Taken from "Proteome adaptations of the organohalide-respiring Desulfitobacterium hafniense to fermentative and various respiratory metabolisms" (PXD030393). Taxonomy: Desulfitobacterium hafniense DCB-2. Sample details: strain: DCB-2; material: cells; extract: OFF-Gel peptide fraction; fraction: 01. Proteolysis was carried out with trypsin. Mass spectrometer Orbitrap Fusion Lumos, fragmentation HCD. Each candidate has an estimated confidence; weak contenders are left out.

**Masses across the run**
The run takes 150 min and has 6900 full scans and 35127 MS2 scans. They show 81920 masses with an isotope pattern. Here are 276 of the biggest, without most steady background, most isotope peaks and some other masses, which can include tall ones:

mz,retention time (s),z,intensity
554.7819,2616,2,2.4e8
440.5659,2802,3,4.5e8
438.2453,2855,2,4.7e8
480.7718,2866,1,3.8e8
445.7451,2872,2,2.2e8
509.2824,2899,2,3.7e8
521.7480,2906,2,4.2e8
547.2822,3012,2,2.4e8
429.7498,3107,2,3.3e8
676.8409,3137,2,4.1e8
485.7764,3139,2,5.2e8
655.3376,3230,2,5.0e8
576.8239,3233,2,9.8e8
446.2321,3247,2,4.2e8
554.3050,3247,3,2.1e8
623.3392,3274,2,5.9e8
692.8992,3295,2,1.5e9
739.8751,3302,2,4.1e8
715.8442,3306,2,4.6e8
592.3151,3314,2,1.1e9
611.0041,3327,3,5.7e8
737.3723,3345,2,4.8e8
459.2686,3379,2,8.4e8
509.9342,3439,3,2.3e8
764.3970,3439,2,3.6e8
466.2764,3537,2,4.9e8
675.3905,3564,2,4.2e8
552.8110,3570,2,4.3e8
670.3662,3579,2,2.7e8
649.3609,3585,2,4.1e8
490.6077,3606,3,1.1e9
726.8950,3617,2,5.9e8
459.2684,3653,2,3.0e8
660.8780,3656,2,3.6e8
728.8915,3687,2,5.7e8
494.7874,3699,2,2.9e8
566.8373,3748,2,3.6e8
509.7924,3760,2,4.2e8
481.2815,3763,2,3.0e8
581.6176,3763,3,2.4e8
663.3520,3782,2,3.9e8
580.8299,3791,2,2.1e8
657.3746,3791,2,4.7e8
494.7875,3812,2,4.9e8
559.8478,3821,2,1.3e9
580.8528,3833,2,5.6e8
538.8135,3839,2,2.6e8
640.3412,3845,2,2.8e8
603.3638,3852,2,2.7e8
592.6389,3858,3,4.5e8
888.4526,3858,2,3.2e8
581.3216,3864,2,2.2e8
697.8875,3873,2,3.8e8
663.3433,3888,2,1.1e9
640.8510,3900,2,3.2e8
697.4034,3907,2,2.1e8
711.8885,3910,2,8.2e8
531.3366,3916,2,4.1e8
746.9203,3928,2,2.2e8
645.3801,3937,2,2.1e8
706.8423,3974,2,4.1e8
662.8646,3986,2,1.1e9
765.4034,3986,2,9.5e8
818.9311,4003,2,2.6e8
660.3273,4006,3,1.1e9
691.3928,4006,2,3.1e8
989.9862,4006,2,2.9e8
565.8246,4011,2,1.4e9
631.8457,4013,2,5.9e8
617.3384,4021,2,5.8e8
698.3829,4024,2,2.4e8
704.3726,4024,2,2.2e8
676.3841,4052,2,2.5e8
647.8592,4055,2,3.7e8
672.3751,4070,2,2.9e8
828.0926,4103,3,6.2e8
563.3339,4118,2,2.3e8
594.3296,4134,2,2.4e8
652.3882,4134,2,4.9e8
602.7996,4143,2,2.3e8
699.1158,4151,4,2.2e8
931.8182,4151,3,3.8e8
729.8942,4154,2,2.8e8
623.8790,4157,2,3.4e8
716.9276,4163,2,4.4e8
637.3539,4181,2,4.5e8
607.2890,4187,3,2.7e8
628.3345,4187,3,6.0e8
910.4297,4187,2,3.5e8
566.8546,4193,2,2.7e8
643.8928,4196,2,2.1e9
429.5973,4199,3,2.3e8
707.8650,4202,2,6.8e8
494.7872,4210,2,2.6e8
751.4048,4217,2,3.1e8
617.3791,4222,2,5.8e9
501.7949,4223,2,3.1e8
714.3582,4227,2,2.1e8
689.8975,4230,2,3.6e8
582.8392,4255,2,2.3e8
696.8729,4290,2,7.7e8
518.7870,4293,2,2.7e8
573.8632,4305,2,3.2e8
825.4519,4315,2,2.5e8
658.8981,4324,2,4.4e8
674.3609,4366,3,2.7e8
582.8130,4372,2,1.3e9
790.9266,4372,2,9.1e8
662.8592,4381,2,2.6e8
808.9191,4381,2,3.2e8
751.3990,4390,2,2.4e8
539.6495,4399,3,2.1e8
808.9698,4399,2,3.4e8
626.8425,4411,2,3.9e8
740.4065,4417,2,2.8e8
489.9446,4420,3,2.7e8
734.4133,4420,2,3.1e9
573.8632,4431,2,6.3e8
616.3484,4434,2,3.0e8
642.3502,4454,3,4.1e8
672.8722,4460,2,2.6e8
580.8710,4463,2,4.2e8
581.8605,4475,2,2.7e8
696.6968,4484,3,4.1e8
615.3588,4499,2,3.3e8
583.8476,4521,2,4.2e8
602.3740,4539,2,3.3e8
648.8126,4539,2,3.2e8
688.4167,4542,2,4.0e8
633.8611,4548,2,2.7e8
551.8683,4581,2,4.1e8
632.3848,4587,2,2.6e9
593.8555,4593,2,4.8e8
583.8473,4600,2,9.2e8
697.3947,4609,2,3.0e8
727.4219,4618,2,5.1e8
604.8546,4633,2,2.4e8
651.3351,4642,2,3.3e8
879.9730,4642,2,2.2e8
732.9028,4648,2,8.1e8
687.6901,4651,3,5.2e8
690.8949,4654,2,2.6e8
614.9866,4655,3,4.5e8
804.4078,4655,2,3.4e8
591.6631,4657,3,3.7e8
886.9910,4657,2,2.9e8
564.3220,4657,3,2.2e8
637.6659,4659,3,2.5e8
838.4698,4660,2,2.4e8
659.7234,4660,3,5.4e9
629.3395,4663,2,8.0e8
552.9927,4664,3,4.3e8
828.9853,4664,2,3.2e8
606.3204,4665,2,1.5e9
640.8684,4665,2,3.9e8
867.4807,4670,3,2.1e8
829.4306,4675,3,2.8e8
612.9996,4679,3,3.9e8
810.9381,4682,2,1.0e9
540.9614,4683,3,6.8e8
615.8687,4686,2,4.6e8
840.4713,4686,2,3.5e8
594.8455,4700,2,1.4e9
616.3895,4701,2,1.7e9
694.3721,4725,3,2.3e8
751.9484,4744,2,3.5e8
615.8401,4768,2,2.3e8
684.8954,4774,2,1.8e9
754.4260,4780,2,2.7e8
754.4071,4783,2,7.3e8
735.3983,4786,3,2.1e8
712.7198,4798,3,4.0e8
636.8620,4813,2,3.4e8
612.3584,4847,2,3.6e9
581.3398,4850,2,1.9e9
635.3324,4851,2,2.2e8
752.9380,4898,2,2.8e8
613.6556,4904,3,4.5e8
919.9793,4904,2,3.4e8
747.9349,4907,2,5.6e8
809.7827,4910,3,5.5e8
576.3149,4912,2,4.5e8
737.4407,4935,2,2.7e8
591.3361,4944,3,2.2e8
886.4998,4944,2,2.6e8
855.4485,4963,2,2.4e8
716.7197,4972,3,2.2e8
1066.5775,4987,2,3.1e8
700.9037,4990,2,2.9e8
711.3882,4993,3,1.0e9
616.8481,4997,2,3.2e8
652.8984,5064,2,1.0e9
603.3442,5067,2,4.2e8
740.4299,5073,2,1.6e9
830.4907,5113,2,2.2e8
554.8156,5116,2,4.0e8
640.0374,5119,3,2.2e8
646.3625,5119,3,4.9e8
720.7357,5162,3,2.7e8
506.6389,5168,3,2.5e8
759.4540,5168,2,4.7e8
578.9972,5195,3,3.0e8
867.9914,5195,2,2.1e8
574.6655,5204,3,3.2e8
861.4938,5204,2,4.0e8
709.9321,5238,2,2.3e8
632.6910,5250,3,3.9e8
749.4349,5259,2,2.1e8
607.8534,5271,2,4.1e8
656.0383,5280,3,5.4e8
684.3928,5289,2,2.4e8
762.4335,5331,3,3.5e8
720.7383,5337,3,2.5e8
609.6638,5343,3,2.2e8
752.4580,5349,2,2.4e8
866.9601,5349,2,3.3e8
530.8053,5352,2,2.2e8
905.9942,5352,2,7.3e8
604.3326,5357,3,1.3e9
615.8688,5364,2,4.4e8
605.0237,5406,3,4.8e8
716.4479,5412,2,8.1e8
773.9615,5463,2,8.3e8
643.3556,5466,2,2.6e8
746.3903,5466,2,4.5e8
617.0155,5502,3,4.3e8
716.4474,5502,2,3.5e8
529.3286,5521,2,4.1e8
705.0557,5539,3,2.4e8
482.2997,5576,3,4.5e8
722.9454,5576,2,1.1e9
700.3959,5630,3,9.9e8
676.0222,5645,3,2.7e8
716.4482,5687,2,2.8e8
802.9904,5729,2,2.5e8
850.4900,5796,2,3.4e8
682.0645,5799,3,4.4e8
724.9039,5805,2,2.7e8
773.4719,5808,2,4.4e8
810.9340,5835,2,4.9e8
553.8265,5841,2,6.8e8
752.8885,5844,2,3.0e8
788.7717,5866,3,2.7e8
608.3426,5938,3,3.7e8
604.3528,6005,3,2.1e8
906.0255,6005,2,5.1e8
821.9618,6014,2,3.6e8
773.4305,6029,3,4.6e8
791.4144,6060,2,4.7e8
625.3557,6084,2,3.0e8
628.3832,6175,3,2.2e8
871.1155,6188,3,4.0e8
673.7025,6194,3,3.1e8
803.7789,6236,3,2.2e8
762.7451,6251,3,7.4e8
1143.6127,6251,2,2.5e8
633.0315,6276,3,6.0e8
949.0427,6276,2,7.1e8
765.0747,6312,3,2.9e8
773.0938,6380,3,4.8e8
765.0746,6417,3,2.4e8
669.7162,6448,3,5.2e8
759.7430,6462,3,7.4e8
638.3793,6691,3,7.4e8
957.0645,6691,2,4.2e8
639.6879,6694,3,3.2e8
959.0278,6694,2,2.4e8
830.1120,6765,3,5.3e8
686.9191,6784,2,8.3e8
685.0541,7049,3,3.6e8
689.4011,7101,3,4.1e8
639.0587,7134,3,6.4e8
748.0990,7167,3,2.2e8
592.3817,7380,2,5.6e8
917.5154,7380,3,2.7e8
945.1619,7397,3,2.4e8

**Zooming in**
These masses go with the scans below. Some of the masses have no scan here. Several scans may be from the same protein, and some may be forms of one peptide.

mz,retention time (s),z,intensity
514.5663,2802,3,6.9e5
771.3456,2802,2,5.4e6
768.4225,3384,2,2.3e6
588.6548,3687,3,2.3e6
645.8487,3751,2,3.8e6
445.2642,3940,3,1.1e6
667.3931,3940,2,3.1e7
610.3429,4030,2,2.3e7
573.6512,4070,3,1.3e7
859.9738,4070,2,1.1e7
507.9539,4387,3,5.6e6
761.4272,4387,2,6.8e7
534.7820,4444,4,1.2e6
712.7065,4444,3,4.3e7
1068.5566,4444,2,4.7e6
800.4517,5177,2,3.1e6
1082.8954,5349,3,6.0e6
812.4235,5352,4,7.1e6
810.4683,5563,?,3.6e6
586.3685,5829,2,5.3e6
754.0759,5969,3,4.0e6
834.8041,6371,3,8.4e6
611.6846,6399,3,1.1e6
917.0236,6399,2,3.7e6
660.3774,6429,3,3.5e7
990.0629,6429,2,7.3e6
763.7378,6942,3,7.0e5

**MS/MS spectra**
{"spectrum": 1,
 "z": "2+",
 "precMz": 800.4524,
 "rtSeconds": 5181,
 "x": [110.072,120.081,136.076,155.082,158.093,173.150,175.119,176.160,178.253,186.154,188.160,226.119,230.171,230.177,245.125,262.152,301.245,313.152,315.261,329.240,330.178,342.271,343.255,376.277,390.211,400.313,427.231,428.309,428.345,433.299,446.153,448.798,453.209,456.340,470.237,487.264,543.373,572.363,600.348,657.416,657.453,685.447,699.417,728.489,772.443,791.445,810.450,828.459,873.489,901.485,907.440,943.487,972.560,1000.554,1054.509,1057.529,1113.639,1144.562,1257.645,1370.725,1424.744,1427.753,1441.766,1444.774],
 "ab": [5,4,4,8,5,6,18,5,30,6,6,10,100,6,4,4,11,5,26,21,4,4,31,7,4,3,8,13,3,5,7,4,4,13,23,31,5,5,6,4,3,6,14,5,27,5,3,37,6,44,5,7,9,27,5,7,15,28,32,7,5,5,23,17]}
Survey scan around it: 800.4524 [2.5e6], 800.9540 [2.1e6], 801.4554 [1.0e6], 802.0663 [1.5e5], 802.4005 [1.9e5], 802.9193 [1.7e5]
Possible peptides:
1. (+229.16)-ILSNDEVIPGASR (confidence 0.99)
Fragment matches: 230.171 [cleaved tag], 901.485 [b6], 828.459 [y8], 1257.645 [y12], 487.264 [y5], 343.255 [b1], 1144.562 [y11], 1000.554 [b7], 772.443 [b5], 315.261 [a1], 470.237 [y5-NH3], 175.119 [y1], 1113.639 [b8], 699.417 [y7], 456.340 [b2], 226.119 [PGA internal], 972.560 [a7], 155.082 [PG internal], 943.487 [y9], 1057.529 [y10], 446.153 [SNDE internal], 600.348 [y6], 873.489 [a6], 158.093 [y1-NH3], 791.445 [p-H2O 2+], 313.152 [PGAS internal], 543.373 [b3], 245.125 [y2-NH3], 657.416 [b4], 262.152 [y2], 390.211 [y4], 428.345 [a2], 810.450 [y8-H2O]

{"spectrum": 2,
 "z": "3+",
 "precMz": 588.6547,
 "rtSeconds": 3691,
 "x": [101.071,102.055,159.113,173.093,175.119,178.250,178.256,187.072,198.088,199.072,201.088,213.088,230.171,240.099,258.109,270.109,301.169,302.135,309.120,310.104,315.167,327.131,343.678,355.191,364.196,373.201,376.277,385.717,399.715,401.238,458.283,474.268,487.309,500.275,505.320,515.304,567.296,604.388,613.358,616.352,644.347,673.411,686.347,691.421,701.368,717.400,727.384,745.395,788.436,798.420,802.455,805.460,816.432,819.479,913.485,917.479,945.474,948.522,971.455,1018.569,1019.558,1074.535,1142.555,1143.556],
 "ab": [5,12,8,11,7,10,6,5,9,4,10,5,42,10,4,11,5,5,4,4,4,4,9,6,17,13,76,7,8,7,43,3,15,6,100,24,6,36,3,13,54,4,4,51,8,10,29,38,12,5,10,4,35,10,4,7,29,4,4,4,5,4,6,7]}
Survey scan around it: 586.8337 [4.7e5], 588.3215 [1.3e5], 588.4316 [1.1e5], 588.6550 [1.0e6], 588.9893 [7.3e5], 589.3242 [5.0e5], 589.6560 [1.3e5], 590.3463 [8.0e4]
Possible peptides:
1. (+229.16)-K(+100.02)GETAEQSVEK(+229.16) (confidence 0.90)
Fragment matches: 505.320 [y2], 376.277 [y1], 644.347 [b3], 691.421 [y4], 458.283 [b1], 230.171 [cleaved tag], 745.395 [b4], 604.388 [y3], 816.432 [b5], 727.384 [b4-H2O], 945.474 [b6], 515.304 [b2], 364.196 [b4-H2O 2+], 487.309 [a2], 373.201 [b4 2+], 616.352 [a3], 788.436 [a5], 102.055 [E immonium], 173.093 [TA internal], 717.400 [a4], 240.099 [EQ-H2O internal], 802.455 [y5-NH3], 819.479 [y5], 201.088 [AE internal], 399.715 [b5-H2O 2+], 917.479 [a6], 1143.556 [b8-H2O iso1], 401.238 [y5-H2O 2+], 1142.555 [b8-H2O], 1019.558 [y7], 187.072 [GE internal], 798.420 [b5-H2O], 101.071 [Q immonium], 302.135 [ETA internal], 948.522 [y6], 673.411 [y4-H2O], 258.109 [EQ internal], 315.167 [QSV internal]

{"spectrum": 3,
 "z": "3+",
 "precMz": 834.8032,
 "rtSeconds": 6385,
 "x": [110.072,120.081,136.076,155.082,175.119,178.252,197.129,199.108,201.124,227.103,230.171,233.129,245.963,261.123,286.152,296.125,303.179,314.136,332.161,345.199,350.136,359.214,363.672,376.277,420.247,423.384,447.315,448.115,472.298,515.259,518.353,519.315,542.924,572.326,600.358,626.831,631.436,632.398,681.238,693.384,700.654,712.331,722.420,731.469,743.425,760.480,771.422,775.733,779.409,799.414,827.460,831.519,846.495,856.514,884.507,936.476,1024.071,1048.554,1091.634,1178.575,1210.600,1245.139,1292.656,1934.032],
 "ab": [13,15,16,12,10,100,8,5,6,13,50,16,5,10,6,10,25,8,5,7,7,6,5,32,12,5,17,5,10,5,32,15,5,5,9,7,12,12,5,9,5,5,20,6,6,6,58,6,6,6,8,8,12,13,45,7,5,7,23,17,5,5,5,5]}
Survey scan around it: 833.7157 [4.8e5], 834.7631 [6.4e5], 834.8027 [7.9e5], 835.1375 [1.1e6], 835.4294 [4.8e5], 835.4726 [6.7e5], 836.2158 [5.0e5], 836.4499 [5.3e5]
Possible peptides:
1. (+229.16)-ELQGNIPESLTPYAEIAAK(+229.16) (confidence 0.99)
Fragment matches: 771.422 [b5], 230.171 [cleaved tag], 884.507 [b6], 518.353 [y3], 376.277 [y1], 1091.634 [y8], 447.315 [y2], 136.076 [Y immonium], 856.514 [a6], 631.436 [y4], 472.298 [b2], 296.125 [PES-H2O internal], 600.358 [b3], 314.136 [PES internal], 831.519 [y6], 359.214 [b1], 743.425 [a5], 760.480 [y5], 332.161 [PYA internal]

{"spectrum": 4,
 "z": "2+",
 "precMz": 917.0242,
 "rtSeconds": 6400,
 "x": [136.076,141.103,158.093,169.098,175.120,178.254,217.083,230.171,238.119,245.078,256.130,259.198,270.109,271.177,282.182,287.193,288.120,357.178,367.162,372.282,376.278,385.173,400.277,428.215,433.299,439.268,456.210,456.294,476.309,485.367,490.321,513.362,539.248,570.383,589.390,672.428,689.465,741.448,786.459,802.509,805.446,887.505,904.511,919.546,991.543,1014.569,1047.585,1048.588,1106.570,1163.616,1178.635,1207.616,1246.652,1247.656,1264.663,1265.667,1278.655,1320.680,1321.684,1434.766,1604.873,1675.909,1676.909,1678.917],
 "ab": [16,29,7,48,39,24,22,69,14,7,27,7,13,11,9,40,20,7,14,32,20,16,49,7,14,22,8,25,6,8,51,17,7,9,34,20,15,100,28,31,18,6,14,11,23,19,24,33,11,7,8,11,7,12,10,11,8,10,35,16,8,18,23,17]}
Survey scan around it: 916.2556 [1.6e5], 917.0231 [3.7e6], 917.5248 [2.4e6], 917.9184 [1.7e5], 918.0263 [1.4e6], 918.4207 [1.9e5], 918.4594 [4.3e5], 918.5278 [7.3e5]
Possible peptides:
1. (+229.16)-GLIGTDEVYSLPALR (confidence 0.99)
Fragment matches: 230.171 [cleaved tag], 400.277 [b2], 287.193 [b1], 175.120 [y1], 372.282 [a2], 786.459 [b6], 456.294 [y4], 1047.585 [y9], 439.268 [y4-NH3], 1014.569 [b8], 513.362 [b3], 136.076 [Y immonium], 271.177 [y2-NH3], 1265.667 [b10 iso1], 1320.680 [y12], 1264.663 [b10], 282.182 [LPA internal], 570.383 [b4], 485.367 [a3], 259.198 [a1], 158.093 [y1-NH3], 1246.652 [b10-H2O]

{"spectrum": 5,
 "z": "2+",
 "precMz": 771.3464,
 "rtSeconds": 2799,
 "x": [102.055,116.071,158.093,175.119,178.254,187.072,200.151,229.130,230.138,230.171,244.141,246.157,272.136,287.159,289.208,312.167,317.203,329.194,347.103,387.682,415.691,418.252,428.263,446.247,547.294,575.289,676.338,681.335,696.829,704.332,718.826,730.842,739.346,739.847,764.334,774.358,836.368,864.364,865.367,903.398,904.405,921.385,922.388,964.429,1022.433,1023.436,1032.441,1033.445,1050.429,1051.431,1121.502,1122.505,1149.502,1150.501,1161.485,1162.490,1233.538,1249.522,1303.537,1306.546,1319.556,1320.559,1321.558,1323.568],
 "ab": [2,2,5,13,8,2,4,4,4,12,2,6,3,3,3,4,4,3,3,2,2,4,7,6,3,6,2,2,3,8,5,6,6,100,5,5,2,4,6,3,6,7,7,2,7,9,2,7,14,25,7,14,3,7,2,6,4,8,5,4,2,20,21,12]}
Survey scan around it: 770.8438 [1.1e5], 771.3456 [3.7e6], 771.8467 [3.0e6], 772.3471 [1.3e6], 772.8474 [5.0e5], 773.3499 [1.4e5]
Possible peptides:
1. (+229.16)-SEEEC(+57.02)GEVM(+15.99)AR (confidence 0.99)
Fragment matches: 1050.429 [b7], 175.119 [y1], 230.171 [cleaved tag], 1023.436 [a7 iso1], 704.332 [b4], 922.388 [b6 iso1], 1121.502 [a8], 1022.433 [a7], 921.385 [b6], 428.263 [y4-CH4SO], 575.289 [b3], 446.247 [b2], 739.346 [p-CH4SO 2+], 246.157 [y2], 774.358 [y7-CH4SO], 158.093 [y1-NH3], 317.203 [b1], 864.364 [b5], 229.130 [y2-NH3], 418.252 [a2], 289.208 [a1], 903.398 [y8-CH4SO], 547.294 [a3], 1149.502 [b8], 329.194 [y3-CH4SO], 836.368 [a5], 1032.441 [y9-CH4SO], 676.338 [a4], 102.055 [E immonium], 1161.485 [y10-CH4SO]

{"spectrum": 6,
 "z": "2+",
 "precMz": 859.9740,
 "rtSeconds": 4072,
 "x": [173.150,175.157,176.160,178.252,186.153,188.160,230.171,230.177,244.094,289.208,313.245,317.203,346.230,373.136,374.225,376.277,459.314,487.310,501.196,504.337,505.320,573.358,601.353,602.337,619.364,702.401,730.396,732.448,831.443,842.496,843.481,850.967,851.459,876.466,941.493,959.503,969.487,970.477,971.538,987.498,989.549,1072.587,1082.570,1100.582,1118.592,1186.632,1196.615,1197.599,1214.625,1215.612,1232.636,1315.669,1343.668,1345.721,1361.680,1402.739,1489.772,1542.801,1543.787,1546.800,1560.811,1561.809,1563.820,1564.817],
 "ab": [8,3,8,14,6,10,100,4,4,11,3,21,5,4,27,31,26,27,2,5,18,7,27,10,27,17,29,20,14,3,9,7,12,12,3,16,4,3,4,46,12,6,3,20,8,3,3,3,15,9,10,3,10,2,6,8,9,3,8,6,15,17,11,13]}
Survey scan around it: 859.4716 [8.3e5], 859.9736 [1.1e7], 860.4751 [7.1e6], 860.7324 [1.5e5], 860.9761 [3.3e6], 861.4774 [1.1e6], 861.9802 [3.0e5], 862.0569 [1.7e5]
Possible peptides:
1. (+229.16)-SGLNEEQLNEK(+229.16) (confidence 0.99)
Fragment matches: 230.171 [cleaved tag], 987.498 [b7], 376.277 [y1], 730.396 [b5], 374.225 [b2], 487.310 [b3], 601.353 [b4], 619.364 [y3], 459.314 [a3], 317.203 [b1], 732.448 [y4], 1100.582 [b8], 505.320 [y2], 702.401 [a5], 959.503 [a7], 1214.625 [b9], 989.549 [y6], 851.459 [p-NH3 2+], 289.208 [a1], 1343.668 [b10], 602.337 [y3-NH3], 1232.636 [y8], 843.481 [y5-NH3], 1215.612 [y8-NH3], 1402.739 [y10], 1118.592 [y7], 573.358 [a4], 850.967 [p-H2O 2+], 1072.587 [a8], 346.230 [a2], 244.094 [NE internal], 373.136 [NEE internal], 969.487 [b7-H2O], 971.538 [y6-H2O], 1197.599 [b9-NH3], 1186.632 [a9], 1315.669 [a10], 1082.570 [b8-H2O], 842.496 [y5-H2O], 1196.615 [b9-H2O], 970.477 [b7-NH3], 1345.721 [y9], 501.196 [NEEQ internal]

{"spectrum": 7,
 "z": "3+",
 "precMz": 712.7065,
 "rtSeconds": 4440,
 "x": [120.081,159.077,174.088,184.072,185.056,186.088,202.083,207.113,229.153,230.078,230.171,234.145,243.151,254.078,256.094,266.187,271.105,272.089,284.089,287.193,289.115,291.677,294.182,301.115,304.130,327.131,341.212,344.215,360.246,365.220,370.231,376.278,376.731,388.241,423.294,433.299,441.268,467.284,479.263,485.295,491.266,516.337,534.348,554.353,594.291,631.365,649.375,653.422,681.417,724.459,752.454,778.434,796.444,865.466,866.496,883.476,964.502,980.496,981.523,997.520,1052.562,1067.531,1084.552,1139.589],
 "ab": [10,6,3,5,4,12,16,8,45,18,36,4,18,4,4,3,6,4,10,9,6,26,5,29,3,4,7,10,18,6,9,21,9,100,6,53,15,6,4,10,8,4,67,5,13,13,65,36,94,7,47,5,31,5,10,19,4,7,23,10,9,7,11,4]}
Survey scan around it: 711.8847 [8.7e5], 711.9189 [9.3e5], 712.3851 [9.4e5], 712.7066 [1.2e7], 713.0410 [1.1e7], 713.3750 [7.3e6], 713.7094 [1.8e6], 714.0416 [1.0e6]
Possible peptides:
1. (+229.16)-GTPPVANDASNSFDTGK(+229.16) (confidence 0.99)
Fragment matches: 388.241 [b2], 681.417 [b5], 534.348 [y3], 649.375 [y4], 433.299 [y2], 752.454 [b6], 653.422 [a5], 230.171 [cleaved tag], 796.444 [y5], 301.115 [AND internal], 981.523 [b8], 376.278 [y1], 883.476 [y6], 360.246 [a2], 230.078 [ND internal], 202.083 [SN internal], 631.365 [y4-H2O], 594.291 [PPVAND internal], 186.088 [AN internal], 1084.552 [y8], 997.520 [y7], 120.081 [F immonium], 485.295 [b3], 866.496 [b7], 1052.562 [b9], 370.231 [b2-H2O], 287.193 [b1], 724.459 [a6], 1067.531 [y8-NH3], 980.496 [y7-NH3], 365.220 [PPVA internal], 271.105 [SNS-H2O internal], 467.284 [b3-H2O], 289.115 [SNS internal], 159.077 [AS internal], 865.466 [y6-H2O], 294.182 [PPV internal], 184.072 [SN-H2O internal], 778.434 [y5-H2O], 1139.589 [b10], 516.337 [y3-H2O], 964.502 [b8-NH3], 479.263 [PPVAN internal], 174.088 [SN-CO internal]

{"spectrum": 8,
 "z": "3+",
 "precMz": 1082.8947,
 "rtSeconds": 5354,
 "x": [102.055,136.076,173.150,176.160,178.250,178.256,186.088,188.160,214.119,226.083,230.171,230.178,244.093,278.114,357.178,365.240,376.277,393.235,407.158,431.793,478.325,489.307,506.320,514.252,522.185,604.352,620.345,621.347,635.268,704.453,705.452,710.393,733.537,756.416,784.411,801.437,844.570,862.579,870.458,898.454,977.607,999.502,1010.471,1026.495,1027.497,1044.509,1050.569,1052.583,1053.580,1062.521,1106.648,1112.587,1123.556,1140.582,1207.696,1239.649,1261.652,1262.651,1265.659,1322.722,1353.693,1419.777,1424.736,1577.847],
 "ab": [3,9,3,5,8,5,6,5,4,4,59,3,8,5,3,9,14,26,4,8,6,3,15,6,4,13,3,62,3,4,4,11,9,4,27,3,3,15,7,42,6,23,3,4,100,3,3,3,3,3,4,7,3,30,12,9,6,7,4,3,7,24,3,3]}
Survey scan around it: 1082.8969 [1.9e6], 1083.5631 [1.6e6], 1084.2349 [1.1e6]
Possible peptides:
1. (+229.16)-YIDYNEIVNAGSTGTPDTEDEK(+229.16)K(+229.16) (confidence 0.99)
Fragment matches: 1027.497 [b6], 621.347 [b3], 230.171 [cleaved tag], 898.454 [b5], 1140.582 [b7], 784.411 [b4], 393.235 [b1], 1419.777 [y8], 999.502 [a6], 862.579 [y3], 506.320 [b2], 376.277 [y1], 604.352 [y6 2+], 1207.696 [y6], 710.393 [y8 2+], 733.537 [y2], 136.076 [Y immonium], 1239.649 [b8], 365.240 [a1], 244.093 [NE internal], 431.793 [y3 2+], 1112.587 [a7], 870.458 [a5], 1353.693 [b9], 186.088 [NA internal], 478.325 [a2], 977.607 [y4], 278.114 [YN internal], 756.416 [a4], 214.119 [VN internal], 407.158 [YNE internal], 226.083 [NE-H2O internal], 522.185 [DYNE internal], 1106.648 [y5], 1123.556 [b7-NH3], 489.307 [y4 2+], 102.055 [E immonium], 1322.722 [y7], 1577.847 [y10], 1010.471 [b6-NH3], 357.178 [NEI internal], 1424.736 [b10], 844.570 [y3-H2O]

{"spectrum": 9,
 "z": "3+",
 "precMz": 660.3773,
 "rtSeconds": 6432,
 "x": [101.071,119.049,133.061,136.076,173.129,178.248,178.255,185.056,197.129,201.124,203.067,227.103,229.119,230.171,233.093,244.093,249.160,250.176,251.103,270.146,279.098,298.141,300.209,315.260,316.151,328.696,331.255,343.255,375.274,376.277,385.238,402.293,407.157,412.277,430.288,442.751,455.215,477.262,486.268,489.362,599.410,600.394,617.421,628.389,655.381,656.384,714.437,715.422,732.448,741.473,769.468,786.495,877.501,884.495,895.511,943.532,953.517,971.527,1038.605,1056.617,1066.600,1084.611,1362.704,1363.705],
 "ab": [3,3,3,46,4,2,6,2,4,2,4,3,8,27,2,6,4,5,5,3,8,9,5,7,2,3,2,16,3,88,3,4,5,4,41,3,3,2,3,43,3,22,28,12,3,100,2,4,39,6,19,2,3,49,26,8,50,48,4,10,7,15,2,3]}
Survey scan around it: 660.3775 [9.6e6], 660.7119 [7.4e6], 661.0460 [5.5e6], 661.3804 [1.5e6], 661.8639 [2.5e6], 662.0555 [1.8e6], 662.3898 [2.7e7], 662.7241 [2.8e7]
Possible peptides:
1. (+229.16)-LSPEIDSLYDQIK(+229.16) (confidence 0.99)
Fragment matches: 656.384 [b4], 376.277 [y1], 953.517 [b7-H2O], 884.495 [b6], 971.527 [b7], 136.076 [Y immonium], 489.362 [y2], 430.288 [b2], 732.448 [y4], 617.421 [y3], 230.171 [cleaved tag], 895.511 [y5], 600.394 [y3-NH3], 769.468 [b5], 343.255 [b1], 1084.611 [b8], 628.389 [a4], 1056.617 [a8], 298.141 [IDS-H2O internal], 943.532 [a7], 229.119 [ID internal], 279.098 [YD internal], 1066.600 [b8-H2O], 315.260 [a1], 244.093 [DQ internal], 741.473 [a5], 251.103 [YD-CO internal], 407.157 [YDQ internal], 412.277 [b2-H2O], 173.129 [SL-CO internal], 402.293 [a2], 715.422 [y4-NH3], 203.067 [DS internal], 455.215 [PEID internal], 227.103 [PE internal], 877.501 [y5-H2O], 599.410 [y3-H2O], 101.071 [Q immonium], 1363.705 [b10 iso1], 185.056 [DS-H2O internal], 316.151 [IDS internal], 714.437 [y4-H2O], 1362.704 [b10], 201.124 [SL internal]

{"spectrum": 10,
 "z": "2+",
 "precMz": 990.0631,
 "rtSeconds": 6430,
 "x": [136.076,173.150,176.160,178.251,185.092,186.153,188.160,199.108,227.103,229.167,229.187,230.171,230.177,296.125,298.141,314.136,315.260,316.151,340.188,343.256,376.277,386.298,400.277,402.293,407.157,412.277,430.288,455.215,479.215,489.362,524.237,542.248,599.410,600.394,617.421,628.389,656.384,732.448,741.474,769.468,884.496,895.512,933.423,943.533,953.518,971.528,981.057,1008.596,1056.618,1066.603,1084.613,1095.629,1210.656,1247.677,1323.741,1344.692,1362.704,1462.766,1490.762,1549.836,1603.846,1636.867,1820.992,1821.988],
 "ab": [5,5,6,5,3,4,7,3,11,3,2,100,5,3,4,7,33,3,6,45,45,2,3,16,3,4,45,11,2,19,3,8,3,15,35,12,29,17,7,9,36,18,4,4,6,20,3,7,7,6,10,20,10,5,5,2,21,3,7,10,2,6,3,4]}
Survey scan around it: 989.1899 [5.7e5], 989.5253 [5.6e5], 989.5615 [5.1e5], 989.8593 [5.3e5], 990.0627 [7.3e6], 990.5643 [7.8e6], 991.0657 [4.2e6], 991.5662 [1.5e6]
Same neutral mass as scan 9, in a different charge state and at about the same time. The peaks in common include scan 9's b7, b8, b10, y1, y2, y3, y4 and y5.
Possible peptides:
1. (+229.16)-LSPEIDSLYDQIK(+229.16) (confidence 0.99)
Fragment matches: 230.171 [cleaved tag], 430.288 [b2], 343.256 [b1], 376.277 [y1], 884.496 [b6], 617.421 [y3], 315.260 [a1], 656.384 [b4], 1362.704 [b10], 971.528 [b7], 1095.629 [y7], 489.362 [y2], 895.512 [y5], 732.448 [y4], 402.293 [a2], 600.394 [y3-NH3], 628.389 [a4], 227.103 [PE internal], 455.215 [PEID internal], 1210.656 [y8], 1084.613 [b8], 1549.836 [y11], 769.468 [b5], 542.248 [PEIDS internal], 1056.618 [a8], 314.136 [SPE internal], 1490.762 [b11], 1008.596 [y6], 741.474 [a5], 953.518 [b7-H2O], 340.188 [PEI internal], 1636.867 [y12], 1066.603 [b8-H2O], 1323.741 [y9], 1247.677 [b9], 136.076 [Y immonium], 412.277 [b2-H2O], 298.141 [IDS-H2O internal], 943.533 [a7], 407.157 [YDQ internal], 599.410 [y3-H2O], 199.108 [PE-CO internal], 316.151 [IDS internal], 185.092 [SP internal], 1462.766 [a11], 296.125 [SPE-H2O internal], 981.057 [p-H2O 2+], 479.215 [DSLY internal], 1603.846 [b12], 1344.692 [b10-H2O]

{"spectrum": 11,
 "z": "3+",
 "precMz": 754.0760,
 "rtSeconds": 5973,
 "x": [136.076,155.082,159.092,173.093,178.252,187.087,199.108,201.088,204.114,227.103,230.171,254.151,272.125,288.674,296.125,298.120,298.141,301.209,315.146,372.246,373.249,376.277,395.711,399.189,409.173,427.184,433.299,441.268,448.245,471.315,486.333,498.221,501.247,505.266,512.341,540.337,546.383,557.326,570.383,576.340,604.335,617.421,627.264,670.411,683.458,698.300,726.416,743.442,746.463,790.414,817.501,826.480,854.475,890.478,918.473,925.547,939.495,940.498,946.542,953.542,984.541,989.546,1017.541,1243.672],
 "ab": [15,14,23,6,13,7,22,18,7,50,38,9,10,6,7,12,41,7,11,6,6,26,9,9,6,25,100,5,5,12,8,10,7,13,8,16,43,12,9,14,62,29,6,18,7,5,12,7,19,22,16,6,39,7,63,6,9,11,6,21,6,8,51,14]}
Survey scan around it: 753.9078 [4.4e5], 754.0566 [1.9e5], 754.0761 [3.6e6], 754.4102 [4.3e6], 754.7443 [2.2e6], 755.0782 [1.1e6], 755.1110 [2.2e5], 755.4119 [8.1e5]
Possible peptides:
1. (+229.16)-AM(+15.99)GVWQVPEAEAEAIGK(+229.16) (confidence 0.99)
Fragment matches: 433.299 [y2], 918.473 [b6], 604.335 [b4], 1017.541 [b7], 227.103 [PE internal], 546.383 [y3], 298.141 [PEA internal], 854.475 [b6-CH4SO], 230.171 [cleaved tag], 617.421 [y4], 376.277 [y1], 427.184 [PEAE internal], 159.092 [W immonium], 790.414 [b5], 199.108 [PE-CO internal], 953.542 [b7-CH4SO], 746.463 [y5], 201.088 [EA internal], 540.337 [b4-CH4SO], 817.501 [y6], 576.340 [a4], 1243.672 [y10], 505.266 [b3], 726.416 [b5-CH4SO], 315.146 [WQ internal], 498.221 [PEAEA internal], 272.125 [AEA internal], 989.546 [a7], 890.478 [a6], 301.209 [b1], 173.093 [EA-CO internal], 946.542 [y7], 627.264 [PEAEAE internal], 448.245 [b2], 441.268 [b3-CH4SO]

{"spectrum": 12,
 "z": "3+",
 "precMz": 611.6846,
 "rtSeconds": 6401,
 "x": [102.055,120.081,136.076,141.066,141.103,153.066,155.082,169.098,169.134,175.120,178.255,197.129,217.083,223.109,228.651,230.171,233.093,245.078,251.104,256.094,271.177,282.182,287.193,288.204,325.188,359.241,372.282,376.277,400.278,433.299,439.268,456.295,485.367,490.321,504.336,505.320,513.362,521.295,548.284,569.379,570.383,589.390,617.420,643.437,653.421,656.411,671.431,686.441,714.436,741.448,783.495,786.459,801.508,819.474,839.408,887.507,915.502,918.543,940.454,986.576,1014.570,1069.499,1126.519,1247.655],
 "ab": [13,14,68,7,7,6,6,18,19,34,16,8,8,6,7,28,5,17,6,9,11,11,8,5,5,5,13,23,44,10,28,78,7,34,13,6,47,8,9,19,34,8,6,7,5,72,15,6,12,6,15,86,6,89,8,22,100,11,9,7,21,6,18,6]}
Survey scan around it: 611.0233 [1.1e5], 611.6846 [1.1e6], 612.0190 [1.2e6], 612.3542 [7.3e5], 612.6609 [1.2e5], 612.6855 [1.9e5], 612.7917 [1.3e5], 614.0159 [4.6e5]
The same neutral mass as scan 4, at another charge and at about the same time. The peaks in common include that scan's b1, b2, b3, b4, b6, b8, y1 and y4.
Possible peptides:
1. (+229.16)-GLIGTDEVYSLPALR (confidence 0.99)
Fragment matches: 915.502 [b7], 819.474 [y7], 786.459 [b6], 456.295 [y4], 656.411 [y6], 136.076 [Y immonium], 513.362 [b3], 400.278 [b2], 175.120 [y1], 570.383 [b4], 439.268 [y4-NH3], 230.171 [cleaved tag], 887.507 [a7], 1014.570 [b8], 569.379 [y5], 169.098 [PA internal], 245.078 [DE internal], 671.431 [b5], 102.055 [E immonium], 372.282 [a2], 918.543 [y8], 271.177 [y2-NH3], 282.182 [LPA internal], 217.083 [TD internal], 287.193 [b1], 643.437 [a5], 228.651 [y4 2+], 986.576 [a8], 485.367 [a3], 141.103 [PA-CO internal], 223.109 [YS-CO internal], 251.104 [YS internal], 653.421 [b5-H2O], 288.204 [y2], 233.093 [YS-H2O internal], 359.241 [y3]

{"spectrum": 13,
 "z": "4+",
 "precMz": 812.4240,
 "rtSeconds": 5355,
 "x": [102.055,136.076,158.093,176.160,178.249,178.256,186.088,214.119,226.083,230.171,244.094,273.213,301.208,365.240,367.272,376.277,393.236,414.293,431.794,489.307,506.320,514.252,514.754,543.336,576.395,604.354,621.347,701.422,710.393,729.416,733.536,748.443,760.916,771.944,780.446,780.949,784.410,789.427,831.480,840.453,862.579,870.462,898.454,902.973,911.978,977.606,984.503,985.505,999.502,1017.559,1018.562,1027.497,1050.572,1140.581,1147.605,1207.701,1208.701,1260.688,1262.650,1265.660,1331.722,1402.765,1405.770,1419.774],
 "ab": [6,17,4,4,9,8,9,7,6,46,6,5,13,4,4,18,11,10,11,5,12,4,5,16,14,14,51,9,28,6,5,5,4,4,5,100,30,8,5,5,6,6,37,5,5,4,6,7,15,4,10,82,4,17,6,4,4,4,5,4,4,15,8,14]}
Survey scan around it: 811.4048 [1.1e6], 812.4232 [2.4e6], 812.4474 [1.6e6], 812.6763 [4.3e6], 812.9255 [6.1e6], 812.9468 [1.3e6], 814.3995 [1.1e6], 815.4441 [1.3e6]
Same neutral mass as scan 8, at another charge and at about the same time. Shared peaks include scan 8's y3, y3 2+, y4, y4 2+, y6, y6 2+, y8 and y8 2+.
Possible peptides:
1. (+229.16)-YIDYNEIVNAGSTGTPDTEDEK(+229.16)K(+229.16) (confidence 0.99)
Fragment matches: 1027.497 [b6], 621.347 [b3], 230.171 [cleaved tag], 898.454 [b5], 784.410 [b4], 710.393 [y8 2+], 376.277 [y1], 136.076 [Y immonium], 1140.581 [b7], 999.502 [a6], 604.354 [y6 2+], 1419.774 [y8], 506.320 [b2], 431.794 [y3 2+], 393.236 [b1], 186.088 [NA internal], 789.427 [y10 2+], 214.119 [VN internal], 102.055 [E immonium], 862.579 [y3], 226.083 [NE-H2O internal], 244.094 [NE internal], 870.462 [a5], 733.536 [y2], 489.307 [y4 2+], 911.978 [y13 2+], 902.973 [y13-H2O 2+], 158.093 [NA-CO internal], 977.606 [y4], 367.272 [y2 2+], 365.240 [a1], 1208.701 [y6 iso1], 760.916 [y9 2+], 1207.701 [y6]
Likely also present: (+229.16)-ALEWM(+15.99)GDSLK(+229.16), 2+, precursor 812.45. Ions: 414.293 [b2], 543.336 [b3], 576.395 [y3], 729.416 [b4], 748.443 [y5]

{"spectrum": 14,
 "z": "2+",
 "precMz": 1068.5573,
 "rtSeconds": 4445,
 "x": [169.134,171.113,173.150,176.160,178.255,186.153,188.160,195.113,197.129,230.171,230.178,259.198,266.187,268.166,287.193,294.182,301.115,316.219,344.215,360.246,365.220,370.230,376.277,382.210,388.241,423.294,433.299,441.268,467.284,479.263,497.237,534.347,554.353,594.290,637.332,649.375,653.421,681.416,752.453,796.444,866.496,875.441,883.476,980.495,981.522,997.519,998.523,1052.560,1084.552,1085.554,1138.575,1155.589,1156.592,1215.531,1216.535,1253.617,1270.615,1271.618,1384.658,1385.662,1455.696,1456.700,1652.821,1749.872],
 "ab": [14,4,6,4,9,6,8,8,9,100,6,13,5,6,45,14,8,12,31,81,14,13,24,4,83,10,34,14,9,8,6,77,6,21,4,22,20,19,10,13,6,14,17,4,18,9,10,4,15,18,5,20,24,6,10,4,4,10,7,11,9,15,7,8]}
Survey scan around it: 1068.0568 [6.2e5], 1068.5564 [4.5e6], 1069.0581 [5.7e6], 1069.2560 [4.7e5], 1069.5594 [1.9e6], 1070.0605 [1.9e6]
Same neutral mass as scan 7, in a different charge state and at about the same time. Shared peaks include scan 7's y1, y2, y3, y4, y5, y6, y7 and y8.
Possible peptides:
1. (+229.16)-GTPPVANDASNSFDTGK(+229.16) (confidence 0.99)
Fragment matches: 230.171 [cleaved tag], 388.241 [b2], 360.246 [a2], 534.347 [y3], 287.193 [b1], 433.299 [y2], 1156.592 [y9 iso1], 376.277 [y1], 649.375 [y4], 594.290 [PPVAND internal], 1155.589 [y9], 653.421 [a5], 681.416 [b5], 1085.554 [y8 iso1], 981.522 [b8], 883.476 [y6], 1084.552 [y8], 1456.700 [y12 iso1], 294.182 [PPV internal], 365.220 [PPVA internal], 169.134 [PV-CO internal], 259.198 [a1], 796.444 [y5], 370.230 [b2-H2O], 1385.662 [y11 iso1], 752.453 [b6], 998.523 [y7 iso1], 997.519 [y7], 467.284 [b3-H2O], 197.129 [PV internal], 1455.696 [y12], 479.263 [PPVAN internal], 301.115 [AND internal], 195.113 [PP internal], 1384.658 [y11], 497.237 [PVAND internal], 268.166 [PVA internal], 866.496 [b7], 1270.615 [y10], 382.210 [PVAN internal], 1052.560 [b9], 980.495 [y7-NH3], 171.113 [VA internal]

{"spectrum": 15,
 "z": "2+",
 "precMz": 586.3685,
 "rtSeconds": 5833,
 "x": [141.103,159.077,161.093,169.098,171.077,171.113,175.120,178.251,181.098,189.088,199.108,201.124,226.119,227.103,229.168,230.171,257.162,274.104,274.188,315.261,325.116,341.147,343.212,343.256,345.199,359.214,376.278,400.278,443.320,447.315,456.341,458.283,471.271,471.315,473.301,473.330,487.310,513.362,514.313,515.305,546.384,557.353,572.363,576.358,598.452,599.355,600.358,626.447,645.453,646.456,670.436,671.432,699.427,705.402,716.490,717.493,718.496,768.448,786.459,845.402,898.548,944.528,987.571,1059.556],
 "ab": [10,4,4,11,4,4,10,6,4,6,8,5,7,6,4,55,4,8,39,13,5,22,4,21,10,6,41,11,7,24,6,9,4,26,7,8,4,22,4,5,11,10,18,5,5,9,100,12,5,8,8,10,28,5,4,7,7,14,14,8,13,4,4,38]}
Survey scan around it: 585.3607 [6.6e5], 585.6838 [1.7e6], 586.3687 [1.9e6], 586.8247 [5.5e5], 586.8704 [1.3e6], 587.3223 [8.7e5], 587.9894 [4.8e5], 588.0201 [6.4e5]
Possible peptides:
1. (+229.16)-DIVLLDVR (confidence 0.90)
Fragment matches: 230.171 [cleaved tag], 274.188 [y2], 898.548 [b6], 557.353 [b3], 175.120 [y1], 345.199 [b1], 458.283 [b2], 670.436 [b4], 257.162 [y2-NH3]
Likely also present: (+229.16)-ILGIPTPEEEAK(+229.16), 3+, precursor 585.68. Ions: 376.278 [y1], 447.315 [y2], 456.341 [b2], 513.362 [b3], 576.358 [y3], 626.447 [b4], 705.402 [y4]

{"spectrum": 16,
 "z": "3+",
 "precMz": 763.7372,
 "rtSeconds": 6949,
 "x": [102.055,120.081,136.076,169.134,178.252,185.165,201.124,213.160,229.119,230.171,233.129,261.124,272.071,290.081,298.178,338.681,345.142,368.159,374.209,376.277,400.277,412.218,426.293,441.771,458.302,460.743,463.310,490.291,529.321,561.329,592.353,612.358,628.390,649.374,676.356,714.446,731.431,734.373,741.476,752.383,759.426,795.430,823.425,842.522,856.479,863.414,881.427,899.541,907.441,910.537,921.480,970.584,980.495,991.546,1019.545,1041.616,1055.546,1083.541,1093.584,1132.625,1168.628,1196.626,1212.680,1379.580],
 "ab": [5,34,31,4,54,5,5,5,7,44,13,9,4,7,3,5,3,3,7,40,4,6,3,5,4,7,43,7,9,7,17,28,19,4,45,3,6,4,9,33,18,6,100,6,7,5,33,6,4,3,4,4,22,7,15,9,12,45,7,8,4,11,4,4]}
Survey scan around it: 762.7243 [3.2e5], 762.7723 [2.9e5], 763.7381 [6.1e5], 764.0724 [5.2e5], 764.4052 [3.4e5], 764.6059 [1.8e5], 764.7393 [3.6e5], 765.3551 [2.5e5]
Possible peptides:
1. (+229.16)-M(+15.99)LADFPYIIVEC(+57.02)ESK(+229.16) (confidence 0.99)
Fragment matches: 823.425 [b5], 676.356 [b4], 1083.541 [b7], 230.171 [cleaved tag], 463.310 [y2], 376.277 [y1], 120.081 [F immonium], 881.427 [y5], 752.383 [y4], 136.076 [Y immonium], 612.358 [b4-CH4SO], 980.495 [y6], 759.426 [b5-CH4SO], 592.353 [y3], 1019.545 [b7-CH4SO], 233.129 [PY-CO internal], 1055.546 [a7], 1196.626 [b8], 261.124 [PY internal], 1132.625 [b8-CH4SO], 1093.584 [y7], 290.081 [EC(+57.02) internal], 490.291 [b2], 229.119 [VE internal], 561.329 [b3], 856.479 [b6-CH4SO], 374.209 [PYI internal], 795.430 [a5], 863.414 [y5-H2O], 185.165 [IV-CO internal], 213.160 [IV internal], 201.124 [VE-CO internal], 102.055 [E immonium], 1168.628 [a8], 272.071 [EC(+57.02)-H2O internal], 734.373 [y4-H2O], 426.293 [b2-CH4SO]

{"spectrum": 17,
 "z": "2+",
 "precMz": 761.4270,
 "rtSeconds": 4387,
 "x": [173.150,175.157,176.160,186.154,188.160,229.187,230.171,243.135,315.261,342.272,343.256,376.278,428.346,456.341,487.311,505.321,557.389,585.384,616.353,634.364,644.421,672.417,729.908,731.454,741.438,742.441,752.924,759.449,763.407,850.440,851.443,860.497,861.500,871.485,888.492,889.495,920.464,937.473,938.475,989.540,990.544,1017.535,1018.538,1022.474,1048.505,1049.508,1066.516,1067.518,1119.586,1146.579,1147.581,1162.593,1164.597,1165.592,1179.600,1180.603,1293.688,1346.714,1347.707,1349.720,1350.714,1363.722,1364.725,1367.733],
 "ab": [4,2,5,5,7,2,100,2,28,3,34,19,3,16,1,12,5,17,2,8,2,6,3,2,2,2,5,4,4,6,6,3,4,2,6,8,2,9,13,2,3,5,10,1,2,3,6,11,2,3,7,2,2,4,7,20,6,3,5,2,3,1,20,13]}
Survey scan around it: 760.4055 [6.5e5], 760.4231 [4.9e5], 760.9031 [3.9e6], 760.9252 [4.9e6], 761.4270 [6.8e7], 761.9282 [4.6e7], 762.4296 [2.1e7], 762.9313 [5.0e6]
Possible peptides:
1. (+229.16)-ILESSEEEK(+229.16) (confidence 0.99)
Fragment matches: 230.171 [cleaved tag], 343.256 [b1], 315.261 [a1], 376.278 [y1], 585.384 [b3], 456.341 [b2], 505.321 [y2], 937.473 [y6], 634.364 [y3], 1179.600 [y8], 672.417 [b4], 851.443 [y5 iso1], 1066.516 [y7], 888.492 [b6], 850.440 [y5], 557.389 [a3], 1017.535 [b7], 759.449 [b5], 763.407 [y4], 428.346 [a2], 860.497 [a6], 1146.579 [b8], 243.135 [LE internal], 731.454 [a5], 644.421 [a4], 989.540 [a7], 616.353 [y3-H2O], 741.438 [b5-H2O], 1048.505 [y7-H2O], 487.311 [y2-H2O]

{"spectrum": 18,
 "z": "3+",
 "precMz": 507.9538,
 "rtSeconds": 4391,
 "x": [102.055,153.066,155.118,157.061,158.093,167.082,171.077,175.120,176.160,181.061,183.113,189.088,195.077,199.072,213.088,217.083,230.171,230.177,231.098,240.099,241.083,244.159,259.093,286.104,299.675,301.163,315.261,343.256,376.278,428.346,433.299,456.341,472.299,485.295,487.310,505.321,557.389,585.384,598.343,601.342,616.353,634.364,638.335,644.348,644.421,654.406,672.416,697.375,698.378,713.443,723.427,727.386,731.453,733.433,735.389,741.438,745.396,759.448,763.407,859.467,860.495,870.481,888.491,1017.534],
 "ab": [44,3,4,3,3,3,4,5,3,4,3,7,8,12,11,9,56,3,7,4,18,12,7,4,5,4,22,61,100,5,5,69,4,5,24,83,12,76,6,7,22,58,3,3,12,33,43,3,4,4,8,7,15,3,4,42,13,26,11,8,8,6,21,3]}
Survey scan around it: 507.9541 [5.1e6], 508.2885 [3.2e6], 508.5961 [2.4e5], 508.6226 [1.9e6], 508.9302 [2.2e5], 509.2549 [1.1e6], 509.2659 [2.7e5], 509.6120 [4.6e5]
The same neutral mass as scan 17, in a different charge state and at about the same time. Recurring here: that scan's b4, b5, b6, b7, y1, y2, y3 and y4.
Possible peptides:
1. (+229.16)-ILESSEEEK(+229.16) (confidence 0.99)
Fragment matches: 376.278 [y1], 505.321 [y2], 585.384 [b3], 456.341 [b2], 343.256 [b1], 634.364 [y3], 230.171 [cleaved tag], 102.055 [E immonium], 672.416 [b4], 741.438 [b5-H2O], 654.406 [b4-H2O], 759.448 [b5], 487.310 [y2-H2O], 315.261 [a1], 616.353 [y3-H2O], 888.491 [b6], 241.083 [EE-H2O internal], 731.453 [a5], 745.396 [y4-H2O], 557.389 [a3], 199.072 [ES-H2O internal], 644.421 [a4], 244.159 [y2-H2O 2+], 763.407 [y4], 217.083 [ES internal], 860.495 [a6], 231.098 [EE-CO internal], 259.093 [EE internal], 189.088 [ES-CO internal], 870.481 [b6-H2O], 428.346 [a2], 1017.534 [b7]

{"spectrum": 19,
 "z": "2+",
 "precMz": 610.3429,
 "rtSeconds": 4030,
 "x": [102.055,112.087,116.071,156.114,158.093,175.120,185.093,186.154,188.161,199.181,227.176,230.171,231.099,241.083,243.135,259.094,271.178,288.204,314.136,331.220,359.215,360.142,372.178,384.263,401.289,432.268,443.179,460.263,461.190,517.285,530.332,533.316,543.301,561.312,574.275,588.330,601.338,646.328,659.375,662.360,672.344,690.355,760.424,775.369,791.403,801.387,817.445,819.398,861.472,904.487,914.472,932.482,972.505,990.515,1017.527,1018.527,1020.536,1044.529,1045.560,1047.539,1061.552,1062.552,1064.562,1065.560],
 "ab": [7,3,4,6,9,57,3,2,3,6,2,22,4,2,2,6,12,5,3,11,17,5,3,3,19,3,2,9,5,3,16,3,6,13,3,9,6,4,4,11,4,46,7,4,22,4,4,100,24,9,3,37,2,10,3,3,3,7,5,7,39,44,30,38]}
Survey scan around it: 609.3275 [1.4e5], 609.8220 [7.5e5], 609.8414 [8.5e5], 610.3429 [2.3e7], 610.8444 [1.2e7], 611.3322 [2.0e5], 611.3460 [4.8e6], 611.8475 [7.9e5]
Possible peptides:
1. (+229.16)-ETTEELIR (confidence 0.99)
Fragment matches: 819.398 [b5], 175.120 [y1], 690.355 [b4], 932.482 [b6], 861.472 [y7], 230.171 [cleaved tag], 791.403 [a5], 401.289 [y3], 359.215 [b1], 530.332 [y4], 561.312 [b3], 271.178 [y2-NH3], 331.220 [a1], 662.360 [a4], 460.263 [b2], 158.093 [y1-NH3], 904.487 [a6], 102.055 [E immonium], 760.424 [y6], 259.094 [EE internal], 199.181 [LI-CO internal], 601.338 [p-H2O 2+], 543.301 [b3-H2O], 288.204 [y2], 360.142 [TEE internal], 461.190 [TTEE internal], 1045.560 [b7], 231.099 [TE internal], 801.387 [b5-H2O], 659.375 [y5], 672.344 [b4-H2O], 384.263 [y3-NH3], 533.316 [a3], 432.268 [a2], 914.472 [b6-H2O], 112.087 [R-NH3 immonium], 372.178 [EEL internal], 241.083 [EE-H2O internal], 243.135 [EL internal], 227.176 [LI internal]

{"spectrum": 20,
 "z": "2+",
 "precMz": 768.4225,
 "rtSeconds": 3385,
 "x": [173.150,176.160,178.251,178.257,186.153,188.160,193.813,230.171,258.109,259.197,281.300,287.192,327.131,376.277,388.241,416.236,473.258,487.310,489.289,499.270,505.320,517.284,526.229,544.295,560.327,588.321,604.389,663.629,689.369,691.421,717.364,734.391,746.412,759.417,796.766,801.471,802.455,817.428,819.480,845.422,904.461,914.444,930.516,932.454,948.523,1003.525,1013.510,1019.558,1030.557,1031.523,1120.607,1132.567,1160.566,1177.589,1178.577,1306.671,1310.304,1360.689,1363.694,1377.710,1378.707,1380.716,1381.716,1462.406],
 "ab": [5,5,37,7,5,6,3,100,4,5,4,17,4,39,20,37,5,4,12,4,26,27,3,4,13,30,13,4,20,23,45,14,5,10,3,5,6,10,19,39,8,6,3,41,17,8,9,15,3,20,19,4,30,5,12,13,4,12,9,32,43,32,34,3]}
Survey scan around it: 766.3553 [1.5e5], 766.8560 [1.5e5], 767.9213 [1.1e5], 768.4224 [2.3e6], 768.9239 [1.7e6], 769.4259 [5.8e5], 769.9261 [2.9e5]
Against scan 2, this peptide measures about 228.11 Da lighter. Shared peaks include that scan's y1, y2, y3, y4, y5, y6 and y7. Moved by the same mass: that scan's b2 to 287.192 (b1 here), b3 to 416.236 (b2 here), b4 to 517.284 (b3 here), b5 to 588.321 (b4 here), b6 to 717.364 (b5 here).
Possible peptides:
1. (+229.16)-GETAEQSVEK(+229.16) (confidence 0.99)
Fragment matches: 230.171 [cleaved tag], 717.364 [b5], 932.454 [b7], 845.422 [b6], 376.277 [y1], 416.236 [b2], 588.321 [b4], 1160.566 [b9], 517.284 [b3], 505.320 [y2], 691.421 [y4], 1031.523 [b8], 388.241 [a2], 689.369 [a5], 819.480 [y5], 1120.607 [y8], 948.523 [y6], 287.192 [b1], 1019.558 [y7], 604.389 [y3], 560.327 [a4], 489.289 [a3], 759.417 [p-H2O 2+], 817.428 [a6], 1013.510 [b8-H2O], 1003.525 [a8], 904.461 [a7], 914.444 [b7-H2O], 802.455 [y5-NH3], 801.471 [y5-H2O], 259.197 [a1], 487.310 [y2-H2O], 1132.567 [a9], 499.270 [b3-H2O], 258.109 [EQ internal], 930.516 [y6-H2O]

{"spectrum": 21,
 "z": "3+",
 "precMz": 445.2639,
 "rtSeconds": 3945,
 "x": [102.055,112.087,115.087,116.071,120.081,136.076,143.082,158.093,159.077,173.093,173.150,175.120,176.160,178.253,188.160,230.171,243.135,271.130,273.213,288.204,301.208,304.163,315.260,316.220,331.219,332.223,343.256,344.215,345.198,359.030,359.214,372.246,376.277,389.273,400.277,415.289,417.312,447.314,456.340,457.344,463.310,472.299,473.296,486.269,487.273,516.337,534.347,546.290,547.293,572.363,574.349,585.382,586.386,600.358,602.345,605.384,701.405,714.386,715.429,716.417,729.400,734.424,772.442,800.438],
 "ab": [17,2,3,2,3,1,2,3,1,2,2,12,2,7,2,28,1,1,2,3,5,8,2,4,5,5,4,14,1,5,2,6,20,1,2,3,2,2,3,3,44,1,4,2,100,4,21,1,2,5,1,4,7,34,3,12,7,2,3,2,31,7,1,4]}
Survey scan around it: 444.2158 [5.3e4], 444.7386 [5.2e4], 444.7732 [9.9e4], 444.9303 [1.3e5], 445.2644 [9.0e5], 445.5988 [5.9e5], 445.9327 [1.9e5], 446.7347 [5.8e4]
Possible peptides:
1. (+229.16)-AADIEAASK(+229.16) (confidence 0.99)
Fragment matches: 487.273 [b3], 463.310 [y2], 600.358 [b4], 729.400 [b5], 230.171 [cleaved tag], 534.347 [y3], 376.277 [y1], 102.055 [E immonium], 605.384 [y4], 701.405 [a5], 734.424 [y5], 372.246 [b2], 301.208 [b1], 572.363 [a4], 800.438 [b6], 516.337 [y3-H2O], 115.087 [AA-CO internal], 273.213 [a1], 143.082 [AA internal], 716.417 [y5-H2O], 772.442 [a6], 345.198 [y8 3+], 159.077 [AS internal], 243.135 [IE internal]

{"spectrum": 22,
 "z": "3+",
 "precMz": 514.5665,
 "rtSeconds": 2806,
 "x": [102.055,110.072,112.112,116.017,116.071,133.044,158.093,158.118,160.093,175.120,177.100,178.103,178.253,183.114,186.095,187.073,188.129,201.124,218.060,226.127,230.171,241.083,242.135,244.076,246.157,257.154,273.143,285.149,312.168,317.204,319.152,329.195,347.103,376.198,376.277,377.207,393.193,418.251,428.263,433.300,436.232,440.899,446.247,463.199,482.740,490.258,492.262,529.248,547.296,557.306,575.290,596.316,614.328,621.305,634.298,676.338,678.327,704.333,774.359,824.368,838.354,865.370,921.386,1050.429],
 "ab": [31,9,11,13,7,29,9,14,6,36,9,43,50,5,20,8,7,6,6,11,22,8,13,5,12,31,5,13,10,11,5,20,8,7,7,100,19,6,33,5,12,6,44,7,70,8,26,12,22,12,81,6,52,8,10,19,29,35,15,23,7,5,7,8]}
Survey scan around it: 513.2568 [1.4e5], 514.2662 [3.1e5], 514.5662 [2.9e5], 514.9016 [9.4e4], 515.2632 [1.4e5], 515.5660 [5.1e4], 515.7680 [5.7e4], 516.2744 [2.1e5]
The same neutral mass as scan 5, in a different charge state and at about the same time. Recurring here: scan 5's b1, b2, b3, b4, b6, b7, y1 and y2.
Possible peptides:
1. (+229.16)-SEEEC(+57.02)GEVM(+15.99)AR (confidence 0.99)
Fragment matches: 575.290 [b3], 614.328 [y6-CH4SO], 446.247 [b2], 175.120 [y1], 704.333 [b4], 428.263 [y4-CH4SO], 102.055 [E immonium], 133.044 [C(cam) immonium], 678.327 [y6], 492.262 [y4], 547.296 [a3], 230.171 [cleaved tag], 329.195 [y3-CH4SO], 676.338 [a4], 393.193 [y3], 774.359 [y7-CH4SO], 557.306 [y5-CH4SO], 246.157 [y2], 317.204 [b1], 158.093 [y1-NH3], 347.103 [EC(+57.02)G internal], 621.305 [y5], 1050.429 [b7], 838.354 [y7], 921.386 [b6], 418.251 [a2]

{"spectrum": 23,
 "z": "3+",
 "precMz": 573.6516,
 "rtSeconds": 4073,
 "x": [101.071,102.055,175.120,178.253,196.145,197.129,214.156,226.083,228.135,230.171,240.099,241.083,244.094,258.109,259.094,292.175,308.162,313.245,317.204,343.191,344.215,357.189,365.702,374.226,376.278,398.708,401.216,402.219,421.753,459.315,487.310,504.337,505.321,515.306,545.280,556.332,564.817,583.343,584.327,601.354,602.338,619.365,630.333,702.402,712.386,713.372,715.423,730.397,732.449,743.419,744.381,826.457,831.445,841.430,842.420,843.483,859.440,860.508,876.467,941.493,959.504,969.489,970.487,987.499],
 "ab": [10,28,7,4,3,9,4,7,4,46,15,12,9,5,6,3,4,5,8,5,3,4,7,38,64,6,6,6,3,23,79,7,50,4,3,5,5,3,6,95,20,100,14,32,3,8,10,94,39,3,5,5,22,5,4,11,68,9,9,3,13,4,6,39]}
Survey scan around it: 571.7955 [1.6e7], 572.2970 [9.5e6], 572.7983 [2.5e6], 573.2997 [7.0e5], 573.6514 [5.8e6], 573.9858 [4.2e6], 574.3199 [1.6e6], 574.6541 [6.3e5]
Same neutral mass as scan 6, in a different charge state and at about the same time. Recurring here: that scan's b3, b4, b5, b7, y1, y2, y3 and y4.
Possible peptides:
1. (+229.16)-SGLNEEQLNEK(+229.16) (confidence 0.99)
Fragment matches: 619.365 [y3], 601.354 [b4], 730.397 [b5], 487.310 [b3], 859.440 [b6], 376.278 [y1], 505.321 [y2], 230.171 [cleaved tag], 732.449 [y4], 987.499 [b7], 374.226 [b2], 702.402 [a5], 102.055 [E immonium], 459.315 [a3], 831.445 [a6], 602.338 [y3-NH3], 240.099 [EQ-H2O internal], 959.504 [a7], 241.083 [EE-H2O internal], 843.483 [y5-NH3], 101.071 [Q immonium], 715.423 [y4-NH3], 244.094 [NE internal], 860.508 [y5], 317.204 [b1], 713.372 [b5-NH3], 226.083 [NE-H2O internal], 584.327 [b4-NH3], 259.094 [EE internal], 258.109 [EQ internal], 841.430 [b6-H2O], 969.489 [b7-H2O], 842.420 [b6-NH3], 228.135 [LN internal], 421.753 [y5-H2O 2+], 583.343 [b4-H2O], 712.386 [b5-H2O]

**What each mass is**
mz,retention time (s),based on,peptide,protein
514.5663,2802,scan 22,(+229.16)-SEEEC(+57.02)GEVM(+15.99)AR,siroheme decarboxylase (B8G2L7)
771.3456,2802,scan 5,(+229.16)-SEEEC(+57.02)GEVM(+15.99)AR,siroheme decarboxylase (B8G2L7)
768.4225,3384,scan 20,(+229.16)-GETAEQSVEK(+229.16),Prokaryotic membrane lipoprotein lipid attachment site profile (B8FYR9)
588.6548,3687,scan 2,(+229.16)-K(+100.02)GETAEQSVEK(+229.16),Prokaryotic membrane lipoprotein lipid attachment site profile (B8FYR9)
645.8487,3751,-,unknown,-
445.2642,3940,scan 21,(+229.16)-AADIEAASK(+229.16),Prokaryotic membrane lipoprotein lipid attachment site profile (B8FYR9)
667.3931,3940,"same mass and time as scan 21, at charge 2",(+229.16)-AADIEAASK(+229.16),Prokaryotic membrane lipoprotein lipid attachment site profile (B8FYR9)
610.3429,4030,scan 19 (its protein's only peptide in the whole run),(+229.16)-ETTEELIR,Flagellar FlbD family protein (B8FTR1) (rests on one peptide)
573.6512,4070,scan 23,(+229.16)-SGLNEEQLNEK(+229.16),Prokaryotic membrane lipoprotein lipid attachment site profile (B8FYR9)
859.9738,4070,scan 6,(+229.16)-SGLNEEQLNEK(+229.16),Prokaryotic membrane lipoprotein lipid attachment site profile (B8FYR9)
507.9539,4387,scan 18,(+229.16)-ILESSEEEK(+229.16),Prokaryotic membrane lipoprotein lipid attachment site profile (B8FYR9)
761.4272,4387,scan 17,(+229.16)-ILESSEEEK(+229.16),Prokaryotic membrane lipoprotein lipid attachment site profile (B8FYR9)
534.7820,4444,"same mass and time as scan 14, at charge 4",(+229.16)-GTPPVANDASNSFDTGK(+229.16),Prokaryotic membrane lipoprotein lipid attachment site profile (B8FYR9)
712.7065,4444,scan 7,(+229.16)-GTPPVANDASNSFDTGK(+229.16),Prokaryotic membrane lipoprotein lipid attachment site profile (B8FYR9)
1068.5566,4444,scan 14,(+229.16)-GTPPVANDASNSFDTGK(+229.16),Prokaryotic membrane lipoprotein lipid attachment site profile (B8FYR9)
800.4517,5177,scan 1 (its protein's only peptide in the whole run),(+229.16)-ILSNDEVIPGASR,Flagellar hook-length control protein (B8FTP3) (rests on one peptide)
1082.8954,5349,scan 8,(+229.16)-YIDYNEIVNAGSTGTPDTEDEK(+229.16)K(+229.16),Prokaryotic membrane lipoprotein lipid attachment site profile (B8FYR9)
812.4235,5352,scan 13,(+229.16)-YIDYNEIVNAGSTGTPDTEDEK(+229.16)K(+229.16),Prokaryotic membrane lipoprotein lipid attachment site profile (B8FYR9)
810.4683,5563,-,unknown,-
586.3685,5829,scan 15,(+229.16)-DIVLLDVR,tRNA 2-selenouridine synthase (B8G092)
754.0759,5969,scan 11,(+229.16)-AM(+15.99)GVWQVPEAEAEAIGK(+229.16),siroheme decarboxylase (B8G2L7)
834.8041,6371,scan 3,(+229.16)-ELQGNIPESLTPYAEIAAK(+229.16),siroheme decarboxylase (B8G2L7)
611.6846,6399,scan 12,(+229.16)-GLIGTDEVYSLPALR,siroheme decarboxylase (B8G2L7)
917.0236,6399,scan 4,(+229.16)-GLIGTDEVYSLPALR,siroheme decarboxylase (B8G2L7)
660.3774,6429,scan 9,(+229.16)-LSPEIDSLYDQIK(+229.16),Prokaryotic membrane lipoprotein lipid attachment site profile (B8FYR9)
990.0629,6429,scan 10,(+229.16)-LSPEIDSLYDQIK(+229.16),Prokaryotic membrane lipoprotein lipid attachment site profile (B8FYR9)
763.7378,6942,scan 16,(+229.16)-M(+15.99)LADFPYIIVEC(+57.02)ESK(+229.16),tRNA 2-selenouridine synthase (B8G092)

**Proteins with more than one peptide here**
- Scans 2, 6, 7, 8, 9, 10, 13, 14, 17, 18, 20, 21 and 23: 8 peptides of Prokaryotic membrane lipoprotein lipid attachment site profile (Dhaf_2969, B8FYR9). These scans cover residues 29-39, 46-77, 93-101, 131-141 and 285-314 of its 330 residues.
- Scans 3, 4, 5, 11, 12 and 22: 4 peptides of siroheme decarboxylase (Dhaf_3349, B8G2L7). These scans cover residues 124-138, 190-208, 247-263 and 295-305 of its 337 residues.
- Scans 15 and 16: 2 peptides of tRNA 2-selenouridine synthase (Dhaf_3130, B8G092). These scans cover residues 15-22 and 203-217 of its 358 residues.